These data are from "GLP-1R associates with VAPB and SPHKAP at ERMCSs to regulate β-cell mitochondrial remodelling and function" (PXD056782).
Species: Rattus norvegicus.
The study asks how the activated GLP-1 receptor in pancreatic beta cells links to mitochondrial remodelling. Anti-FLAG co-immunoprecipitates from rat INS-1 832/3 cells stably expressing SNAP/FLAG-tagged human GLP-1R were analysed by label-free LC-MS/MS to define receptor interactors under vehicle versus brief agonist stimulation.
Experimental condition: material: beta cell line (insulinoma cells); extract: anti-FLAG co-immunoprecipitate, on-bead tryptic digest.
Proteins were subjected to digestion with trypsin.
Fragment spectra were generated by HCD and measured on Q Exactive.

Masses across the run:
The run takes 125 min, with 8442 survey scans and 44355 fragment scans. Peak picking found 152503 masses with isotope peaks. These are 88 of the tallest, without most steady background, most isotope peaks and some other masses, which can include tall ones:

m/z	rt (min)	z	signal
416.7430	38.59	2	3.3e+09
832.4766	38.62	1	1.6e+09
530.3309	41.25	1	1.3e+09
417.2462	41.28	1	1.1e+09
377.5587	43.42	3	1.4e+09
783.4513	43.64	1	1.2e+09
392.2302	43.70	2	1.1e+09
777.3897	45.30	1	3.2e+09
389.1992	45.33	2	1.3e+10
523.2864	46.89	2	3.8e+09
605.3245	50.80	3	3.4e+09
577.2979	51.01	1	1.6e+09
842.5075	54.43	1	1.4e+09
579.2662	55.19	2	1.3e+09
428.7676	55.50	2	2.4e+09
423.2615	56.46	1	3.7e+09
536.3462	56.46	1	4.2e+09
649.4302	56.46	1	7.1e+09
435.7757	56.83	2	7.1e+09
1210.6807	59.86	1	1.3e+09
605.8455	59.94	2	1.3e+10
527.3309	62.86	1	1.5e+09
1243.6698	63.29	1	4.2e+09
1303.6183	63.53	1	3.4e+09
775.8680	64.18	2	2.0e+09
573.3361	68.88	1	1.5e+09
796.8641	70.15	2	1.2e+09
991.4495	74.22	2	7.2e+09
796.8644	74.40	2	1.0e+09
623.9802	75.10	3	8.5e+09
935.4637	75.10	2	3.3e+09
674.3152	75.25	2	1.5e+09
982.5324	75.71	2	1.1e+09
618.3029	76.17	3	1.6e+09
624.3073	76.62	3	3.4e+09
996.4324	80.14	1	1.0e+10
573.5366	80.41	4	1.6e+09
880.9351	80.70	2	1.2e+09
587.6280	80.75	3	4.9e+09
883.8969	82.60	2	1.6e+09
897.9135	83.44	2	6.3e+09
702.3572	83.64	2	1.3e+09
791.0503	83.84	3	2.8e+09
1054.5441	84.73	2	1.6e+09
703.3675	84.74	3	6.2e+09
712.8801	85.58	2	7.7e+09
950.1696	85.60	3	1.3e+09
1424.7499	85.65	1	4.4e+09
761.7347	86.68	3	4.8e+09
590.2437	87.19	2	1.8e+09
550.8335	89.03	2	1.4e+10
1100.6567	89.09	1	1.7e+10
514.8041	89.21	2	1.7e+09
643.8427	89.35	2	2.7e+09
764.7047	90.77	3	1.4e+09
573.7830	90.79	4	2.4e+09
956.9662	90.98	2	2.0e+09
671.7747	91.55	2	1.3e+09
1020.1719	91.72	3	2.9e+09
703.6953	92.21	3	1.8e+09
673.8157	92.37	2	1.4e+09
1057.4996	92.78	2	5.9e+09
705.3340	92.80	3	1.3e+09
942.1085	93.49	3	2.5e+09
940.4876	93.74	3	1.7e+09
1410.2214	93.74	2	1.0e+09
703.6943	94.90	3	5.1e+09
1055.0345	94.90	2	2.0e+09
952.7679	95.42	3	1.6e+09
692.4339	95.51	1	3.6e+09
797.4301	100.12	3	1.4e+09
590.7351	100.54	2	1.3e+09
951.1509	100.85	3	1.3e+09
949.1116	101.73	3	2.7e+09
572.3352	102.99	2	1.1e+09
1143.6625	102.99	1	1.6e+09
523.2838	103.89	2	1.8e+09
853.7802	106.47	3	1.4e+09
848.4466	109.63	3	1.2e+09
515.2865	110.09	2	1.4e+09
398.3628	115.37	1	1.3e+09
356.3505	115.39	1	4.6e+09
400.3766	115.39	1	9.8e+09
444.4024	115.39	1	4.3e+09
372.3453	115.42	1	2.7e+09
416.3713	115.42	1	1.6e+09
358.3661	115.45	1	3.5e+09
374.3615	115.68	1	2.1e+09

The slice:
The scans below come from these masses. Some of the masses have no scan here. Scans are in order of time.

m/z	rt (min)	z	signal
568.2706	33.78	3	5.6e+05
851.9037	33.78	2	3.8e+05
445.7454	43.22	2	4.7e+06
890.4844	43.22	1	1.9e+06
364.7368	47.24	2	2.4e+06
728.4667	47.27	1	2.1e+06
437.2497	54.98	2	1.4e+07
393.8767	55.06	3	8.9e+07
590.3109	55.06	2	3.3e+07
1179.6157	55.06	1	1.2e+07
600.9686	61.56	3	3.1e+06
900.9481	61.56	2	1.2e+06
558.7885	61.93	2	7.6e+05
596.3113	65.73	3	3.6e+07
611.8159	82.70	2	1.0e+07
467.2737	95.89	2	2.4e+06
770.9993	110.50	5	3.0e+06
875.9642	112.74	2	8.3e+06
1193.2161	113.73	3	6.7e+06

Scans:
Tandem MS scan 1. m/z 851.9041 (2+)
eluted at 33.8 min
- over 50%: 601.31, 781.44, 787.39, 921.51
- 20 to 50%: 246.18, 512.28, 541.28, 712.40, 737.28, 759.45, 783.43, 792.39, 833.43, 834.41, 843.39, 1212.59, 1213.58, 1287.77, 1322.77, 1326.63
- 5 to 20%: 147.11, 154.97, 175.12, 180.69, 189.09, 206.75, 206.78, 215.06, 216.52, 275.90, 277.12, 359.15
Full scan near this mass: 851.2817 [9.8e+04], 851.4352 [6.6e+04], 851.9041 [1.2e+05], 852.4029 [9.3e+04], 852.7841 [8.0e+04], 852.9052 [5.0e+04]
Ions assigned: 147.11 y1, 246.18 y2, 512.28 y4, 712.40 y6, 783.43 y7, 1212.59 y11, 1326.63 y12, 189.09 b2, 359.15 b4-H2O, 843.39 parent-NH3^2
Rank 1: TSTSNSNNNASLHEVK [near certain, 99%]

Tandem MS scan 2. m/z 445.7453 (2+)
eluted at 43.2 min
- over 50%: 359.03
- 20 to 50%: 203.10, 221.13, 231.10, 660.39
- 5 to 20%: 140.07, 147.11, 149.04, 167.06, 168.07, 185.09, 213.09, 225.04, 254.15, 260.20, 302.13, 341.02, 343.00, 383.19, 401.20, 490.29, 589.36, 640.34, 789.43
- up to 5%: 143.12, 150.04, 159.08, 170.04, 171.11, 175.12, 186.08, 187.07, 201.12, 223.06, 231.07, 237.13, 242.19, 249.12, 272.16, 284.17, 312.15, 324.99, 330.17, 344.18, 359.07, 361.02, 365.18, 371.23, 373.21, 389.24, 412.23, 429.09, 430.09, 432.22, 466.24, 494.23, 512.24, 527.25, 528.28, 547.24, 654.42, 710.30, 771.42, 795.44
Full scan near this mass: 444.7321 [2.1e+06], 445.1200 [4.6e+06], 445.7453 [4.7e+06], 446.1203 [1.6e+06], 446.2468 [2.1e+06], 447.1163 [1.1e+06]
Ions assigned: 147.11 y1, 260.20 y2, 389.24 y3, 490.29 y4, 589.36 y5, 660.39 y6, 789.43 y7, 231.10 b2, 302.13 b3, 401.20 b4, 242.19 y2-H2O, 371.23 y3-H2O, 237.13 y4-NH3^2, 771.42 y7-H2O, 213.09 b2-H2O, 383.19 b4-H2O, 203.10 a2, 373.21 a4, 143.12 internal AV-CO, 171.11 internal AV, 201.12 internal VT, 254.15 internal AVT-H2O, 272.16 internal AVT, 312.15 internal VTE-H2O, 330.17 internal VTE, 344.18 internal TEI
Rank 1: TEAVTEIK [near certain, 99%]

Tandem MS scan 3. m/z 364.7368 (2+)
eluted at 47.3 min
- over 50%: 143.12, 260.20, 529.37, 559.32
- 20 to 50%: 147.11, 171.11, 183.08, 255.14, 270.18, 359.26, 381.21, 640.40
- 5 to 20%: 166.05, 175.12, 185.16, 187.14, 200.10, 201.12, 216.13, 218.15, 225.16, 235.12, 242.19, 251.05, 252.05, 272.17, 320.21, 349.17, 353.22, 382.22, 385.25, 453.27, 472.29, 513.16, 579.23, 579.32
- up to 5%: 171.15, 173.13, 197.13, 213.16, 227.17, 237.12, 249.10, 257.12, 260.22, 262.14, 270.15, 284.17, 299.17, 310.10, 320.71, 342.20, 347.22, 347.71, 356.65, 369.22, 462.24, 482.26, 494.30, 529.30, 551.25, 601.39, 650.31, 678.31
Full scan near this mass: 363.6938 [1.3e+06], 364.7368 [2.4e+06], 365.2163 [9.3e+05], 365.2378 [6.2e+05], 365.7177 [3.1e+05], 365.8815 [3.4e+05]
Ions assigned: 147.11 y1, 260.20 y2, 359.26 y3, 529.37 y5, 200.10 b2, 257.12 b3, 242.19 y2-H2O, 640.40 y6-NH3, 183.08 b2-NH3, 270.18 internal GIV, 299.17 internal QGI
Rank 1: AQGIVLK [near certain, 98%]

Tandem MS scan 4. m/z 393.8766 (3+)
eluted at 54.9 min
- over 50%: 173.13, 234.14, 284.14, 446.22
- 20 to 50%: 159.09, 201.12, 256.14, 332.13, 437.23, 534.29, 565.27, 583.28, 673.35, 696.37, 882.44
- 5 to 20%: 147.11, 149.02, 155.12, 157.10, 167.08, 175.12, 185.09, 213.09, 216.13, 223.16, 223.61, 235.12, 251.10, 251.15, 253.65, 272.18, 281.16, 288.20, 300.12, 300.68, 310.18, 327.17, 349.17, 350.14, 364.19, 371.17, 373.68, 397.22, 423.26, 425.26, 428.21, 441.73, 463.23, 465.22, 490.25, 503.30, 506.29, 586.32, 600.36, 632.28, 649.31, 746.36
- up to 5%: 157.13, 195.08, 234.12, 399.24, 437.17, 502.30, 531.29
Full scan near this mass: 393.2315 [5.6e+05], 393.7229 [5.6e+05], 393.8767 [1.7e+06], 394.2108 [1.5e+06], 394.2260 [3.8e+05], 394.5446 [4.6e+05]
Ions assigned: 147.11 y1, 234.14 y2, 349.17 y3, 446.22 y4, 223.61 y4^2, 583.28 y5, 696.37 y6, 882.44 y7, 441.73 y7^2, 490.25 y8^2, 327.17 y8^3, 201.12 b2, 216.13 y2-H2O, 428.21 y4-H2O, 565.27 y5-H2O, 173.13 a2, 157.10 internal SP-CO, 167.08 internal SP-H2O, 185.09 internal SP, 213.09 internal PD, 223.16 internal IH-CO, 235.12 internal HP, 251.15 internal IH, 256.14 internal PW-CO, 284.14 internal PW, 300.12 internal PDS, 350.14 internal HPD, 371.17 internal SPW, 397.22 internal PWI, 437.17 internal HPDS, 437.23 internal WIH, 463.23 internal IHPD, 746.36 internal PWIHPD, 159.09 imm. W
Rank 1: LSPWIHPDSK [near certain, 99%]

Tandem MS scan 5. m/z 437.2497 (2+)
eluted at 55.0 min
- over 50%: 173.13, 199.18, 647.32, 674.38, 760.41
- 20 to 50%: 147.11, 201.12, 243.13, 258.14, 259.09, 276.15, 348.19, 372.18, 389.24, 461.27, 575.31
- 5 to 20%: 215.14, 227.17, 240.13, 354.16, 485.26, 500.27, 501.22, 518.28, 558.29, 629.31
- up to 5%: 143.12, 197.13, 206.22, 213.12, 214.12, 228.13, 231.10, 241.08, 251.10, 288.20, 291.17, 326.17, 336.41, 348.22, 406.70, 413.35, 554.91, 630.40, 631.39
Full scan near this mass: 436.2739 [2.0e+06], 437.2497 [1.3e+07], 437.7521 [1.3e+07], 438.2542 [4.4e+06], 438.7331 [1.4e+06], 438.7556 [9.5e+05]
Ions assigned: 147.11 y1, 276.15 y2, 389.24 y3, 518.28 y4, 647.32 y5, 760.41 y6, 227.17 b2, 485.26 b4, 258.14 y2-H2O, 500.27 y4-H2O, 629.31 y5-H2O, 199.18 a2, 215.14 internal LE-CO, 231.10 internal EE-CO, 241.08 internal EE-H2O, 243.13 internal LE, 259.09 internal EE, 354.16 internal LEE-H2O, 372.18 internal LEE, 501.22 internal EEIE
Rank 1: ILEEIEK [likely, 80%]; else LLEELEK [long shot, 15%]
The sequence fits with Ile and with Leu.

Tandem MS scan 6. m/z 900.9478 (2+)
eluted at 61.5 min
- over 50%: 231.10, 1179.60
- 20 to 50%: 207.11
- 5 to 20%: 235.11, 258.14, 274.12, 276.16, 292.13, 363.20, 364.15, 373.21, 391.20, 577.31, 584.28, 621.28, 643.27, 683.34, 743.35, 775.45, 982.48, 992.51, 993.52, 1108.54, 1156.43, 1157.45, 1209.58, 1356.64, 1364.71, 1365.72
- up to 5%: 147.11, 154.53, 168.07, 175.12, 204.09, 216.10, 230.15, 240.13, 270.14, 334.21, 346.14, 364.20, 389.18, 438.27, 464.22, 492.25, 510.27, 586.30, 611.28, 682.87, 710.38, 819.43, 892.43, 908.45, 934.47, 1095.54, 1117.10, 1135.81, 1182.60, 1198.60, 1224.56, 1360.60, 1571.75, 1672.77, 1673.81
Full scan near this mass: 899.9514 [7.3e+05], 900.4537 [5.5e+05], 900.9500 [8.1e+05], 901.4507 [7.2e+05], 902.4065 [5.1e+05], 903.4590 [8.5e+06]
Ions assigned: 147.11 y1, 276.16 y2, 577.31 y5, 819.43 y7, 934.47 y8, 1108.54 y10, 1209.58 y11, 1356.64 y12, 1571.75 y14, 1672.77 y15, 230.15 b2, 1095.54 b10, 1224.56 b11, 258.14 y2-H2O, 892.43 parent-NH3^2
Rank 1: KTSQFTSSDLESTLEK [very likely, 90%]

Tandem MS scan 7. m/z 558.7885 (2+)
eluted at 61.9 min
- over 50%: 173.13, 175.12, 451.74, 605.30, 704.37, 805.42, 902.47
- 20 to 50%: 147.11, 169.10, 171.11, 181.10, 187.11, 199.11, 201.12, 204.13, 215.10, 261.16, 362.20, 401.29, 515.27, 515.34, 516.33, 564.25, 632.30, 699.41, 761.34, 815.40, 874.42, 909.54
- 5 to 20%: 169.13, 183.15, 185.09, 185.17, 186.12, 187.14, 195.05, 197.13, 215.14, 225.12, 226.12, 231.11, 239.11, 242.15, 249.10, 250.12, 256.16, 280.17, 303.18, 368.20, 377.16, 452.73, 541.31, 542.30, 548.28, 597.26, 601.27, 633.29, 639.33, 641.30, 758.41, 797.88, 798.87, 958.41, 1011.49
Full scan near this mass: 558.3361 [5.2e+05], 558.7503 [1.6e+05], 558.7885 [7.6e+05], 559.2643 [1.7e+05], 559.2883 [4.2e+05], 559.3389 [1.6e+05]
Ions assigned: 147.11 y1, 204.13 y2, 261.16 y3, 362.20 y4, 548.28 y5, 605.30 y6, 704.37 y7, 805.42 y8, 902.47 y9, 451.74 y9^2, 215.10 b2, 186.12 y2-H2O, 187.11 a2
Rank 1: VDPTVGWTGGK [near certain, 99%]

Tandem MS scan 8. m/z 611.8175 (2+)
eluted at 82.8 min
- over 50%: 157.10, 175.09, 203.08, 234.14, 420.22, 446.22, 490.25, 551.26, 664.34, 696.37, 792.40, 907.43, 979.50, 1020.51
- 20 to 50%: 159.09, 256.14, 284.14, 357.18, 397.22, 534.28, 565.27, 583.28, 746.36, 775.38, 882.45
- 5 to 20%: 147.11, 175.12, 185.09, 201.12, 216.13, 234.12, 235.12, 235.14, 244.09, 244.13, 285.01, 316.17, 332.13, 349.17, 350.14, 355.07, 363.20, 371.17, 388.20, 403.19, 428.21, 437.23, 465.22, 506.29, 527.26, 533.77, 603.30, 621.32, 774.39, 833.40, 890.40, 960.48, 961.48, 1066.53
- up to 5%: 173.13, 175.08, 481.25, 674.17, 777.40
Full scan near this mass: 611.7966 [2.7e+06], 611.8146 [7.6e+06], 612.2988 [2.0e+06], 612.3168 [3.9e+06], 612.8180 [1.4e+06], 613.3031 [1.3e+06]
Relative to scan 4, the neutral mass is about 43.01 Da heavier. Recurring here: that scan's y1, y2, y3, y4, y5, y6, y7 and y8^2. Shifted by that mass: scan 4's b2 to 244.13.
Ions assigned: 147.11 y1, 234.14 y2, 349.17 y3, 446.22 y4, 583.28 y5, 696.37 y6, 882.45 y7, 979.50 y8, 490.25 y8^2, 1066.53 y9, 533.77 y9^2, 157.10 b1, 244.13 b2, 527.26 b4, 777.40 b6, 428.21 y4-H2O, 565.27 y5-H2O, 961.48 y8-H2O, 481.25 y8-H2O^2, 216.13 a2, 603.30 parent-NH3^2, 185.09 internal SP, 235.12 internal HP, 256.14 internal PW-CO, 284.14 internal PW, 350.14 internal HPD, 371.17 internal SPW, 397.22 internal PWI, 437.23 internal WIH, 534.28 internal PWIH, 746.36 internal PWIHPD, 159.09 imm. W
Rank 1: [+43.0058]-LSPWIHPDSK [very likely, 90%]

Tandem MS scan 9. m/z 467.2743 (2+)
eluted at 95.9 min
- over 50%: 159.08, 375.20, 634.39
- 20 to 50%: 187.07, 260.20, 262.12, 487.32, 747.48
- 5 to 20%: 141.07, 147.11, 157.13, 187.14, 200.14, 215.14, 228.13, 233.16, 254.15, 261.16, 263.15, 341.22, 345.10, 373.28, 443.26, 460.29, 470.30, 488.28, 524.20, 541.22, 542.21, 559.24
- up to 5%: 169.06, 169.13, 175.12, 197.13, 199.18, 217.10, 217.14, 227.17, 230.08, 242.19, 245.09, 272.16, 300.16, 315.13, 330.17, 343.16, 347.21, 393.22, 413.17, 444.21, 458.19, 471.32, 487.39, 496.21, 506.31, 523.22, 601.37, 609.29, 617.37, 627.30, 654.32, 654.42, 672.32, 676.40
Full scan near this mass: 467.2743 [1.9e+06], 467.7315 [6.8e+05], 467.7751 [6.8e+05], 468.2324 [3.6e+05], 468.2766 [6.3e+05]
Ions assigned: 147.11 y1, 260.20 y2, 373.28 y3, 487.32 y4, 634.39 y5, 747.48 y6, 187.07 b2, 300.16 b3, 242.19 y2-H2O, 169.06 b2-H2O, 159.08 a2, 272.16 a3, 199.18 internal LL-CO, 200.14 internal NL-CO, 227.17 internal LL, 228.13 internal NL, 233.16 internal IF-CO, 261.16 internal IF, 262.12 internal FN, 341.22 internal NLL, 375.20 internal IFN
Rank 1: DAIFNLLK [near certain, 99%]

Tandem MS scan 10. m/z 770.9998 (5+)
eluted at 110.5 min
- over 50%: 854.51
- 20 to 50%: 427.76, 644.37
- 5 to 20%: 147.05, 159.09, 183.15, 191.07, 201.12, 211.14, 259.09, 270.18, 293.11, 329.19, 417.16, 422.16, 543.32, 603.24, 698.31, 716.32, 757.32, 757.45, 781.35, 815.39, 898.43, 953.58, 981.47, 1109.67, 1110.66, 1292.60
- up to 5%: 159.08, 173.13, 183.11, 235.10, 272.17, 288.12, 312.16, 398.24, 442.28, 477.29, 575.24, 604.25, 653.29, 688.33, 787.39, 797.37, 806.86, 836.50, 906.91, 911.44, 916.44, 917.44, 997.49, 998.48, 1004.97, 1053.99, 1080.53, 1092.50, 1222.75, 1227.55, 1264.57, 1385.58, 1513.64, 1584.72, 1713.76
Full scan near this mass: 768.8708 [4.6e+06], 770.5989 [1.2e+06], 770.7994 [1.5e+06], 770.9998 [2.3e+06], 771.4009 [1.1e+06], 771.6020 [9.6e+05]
Ions assigned: 272.17 y2, 329.19 y3, 442.28 y4, 543.32 y5, 644.37 y6, 757.45 y7, 854.51 y8, 427.76 y8^2, 953.58 y9, 477.29 y9^2, 1109.67 y11, 1222.75 y12, 159.08 b2, 288.12 b3, 417.16 b4, 603.24 b5, 716.32 b6, 815.39 b7, 916.44 b8, 898.43 b16^2, 1053.99 b19^2, 1264.57 b22^2, 836.50 y8-H2O, 698.31 b6-H2O, 797.37 b7-H2O, 997.49 b9-H2O, 575.24 a5, 688.33 a6, 173.13 internal VT-CO, 183.11 internal VT-H2O, 183.15 internal PI-CO, 201.12 internal VT, 211.14 internal PI, 259.09 internal EE, 270.18 internal VLG, 293.11 internal YE, 422.16 internal YEE, 159.09 imm. W, 917.44 b8 M+1
Rank 1: TGEEWLVTVQDTEAHVPDVYEEVLGVVPITTLGPR via the M+2 peak [near certain, 99%]

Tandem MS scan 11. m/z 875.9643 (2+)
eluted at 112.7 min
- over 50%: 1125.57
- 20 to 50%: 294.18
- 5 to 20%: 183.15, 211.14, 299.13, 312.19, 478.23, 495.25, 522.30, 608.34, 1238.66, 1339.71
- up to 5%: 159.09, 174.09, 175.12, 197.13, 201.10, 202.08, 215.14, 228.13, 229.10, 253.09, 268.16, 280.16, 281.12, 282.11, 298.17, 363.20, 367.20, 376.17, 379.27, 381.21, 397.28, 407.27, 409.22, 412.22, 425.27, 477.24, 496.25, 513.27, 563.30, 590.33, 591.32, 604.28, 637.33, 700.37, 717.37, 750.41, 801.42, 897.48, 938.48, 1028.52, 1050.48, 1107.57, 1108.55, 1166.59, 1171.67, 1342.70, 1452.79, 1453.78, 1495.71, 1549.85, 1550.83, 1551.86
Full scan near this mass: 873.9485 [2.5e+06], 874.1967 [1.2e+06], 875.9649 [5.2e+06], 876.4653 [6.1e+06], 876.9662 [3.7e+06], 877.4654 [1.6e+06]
Ions assigned: 175.12 y1, 409.22 y3, 522.30 y4, 637.33 y5, 750.41 y6, 897.48 y7, 1028.52 y8, 1125.57 y9, 1238.66 y10, 1339.71 y11, 1452.79 y12, 1549.85 y13, 202.08 b2, 299.13 b3, 412.22 b4, 513.27 b5, 1342.70 b12, 1107.57 y9-H2O, 1108.55 y9-NH3, 281.12 b3-H2O, 282.11 b3-NH3, 495.25 b5-H2O, 608.34 b6-H2O, 174.09 a2, 183.15 internal PL-CO, 197.13 internal LT-H2O, 201.10 internal PM-CO, 211.14 internal PL, 215.14 internal LT, 229.10 internal PM, 280.16 internal SPL-H2O, 294.18 internal PLT-H2O, 298.17 internal SPL, 312.19 internal PLT, 425.27 internal PLTI, 604.28 internal PMFLD, 717.37 internal PMFLDL, 1453.78 y12 M+1
Rank 1: NSPLTIPMFLDLFSR [near certain, 99%]

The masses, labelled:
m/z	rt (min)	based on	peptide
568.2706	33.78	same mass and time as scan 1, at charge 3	TSTSNSNNNASLHEVK
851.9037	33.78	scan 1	TSTSNSNNNASLHEVK
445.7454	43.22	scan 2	TEAVTEIK
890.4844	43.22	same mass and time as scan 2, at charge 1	TEAVTEIK
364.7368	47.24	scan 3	AQGIVLK
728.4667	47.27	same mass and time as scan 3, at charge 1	AQGIVLK
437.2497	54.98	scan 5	ILEEIEK (I or L uncertain)
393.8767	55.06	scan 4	LSPWIHPDSK
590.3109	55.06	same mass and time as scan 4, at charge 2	LSPWIHPDSK
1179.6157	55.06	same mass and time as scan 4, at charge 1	LSPWIHPDSK
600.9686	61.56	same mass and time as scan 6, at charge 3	KTSQFTSSDLESTLEK
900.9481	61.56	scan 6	KTSQFTSSDLESTLEK
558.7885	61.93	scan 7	VDPTVGWTGGK
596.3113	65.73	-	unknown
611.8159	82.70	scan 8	[+43.0058]-LSPWIHPDSK
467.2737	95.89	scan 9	DAIFNLLK
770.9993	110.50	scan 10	TGEEWLVTVQDTEAHVPDVYEEVLGVVPITTLGPR via the M+2 peak
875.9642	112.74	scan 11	NSPLTIPMFLDLFSR
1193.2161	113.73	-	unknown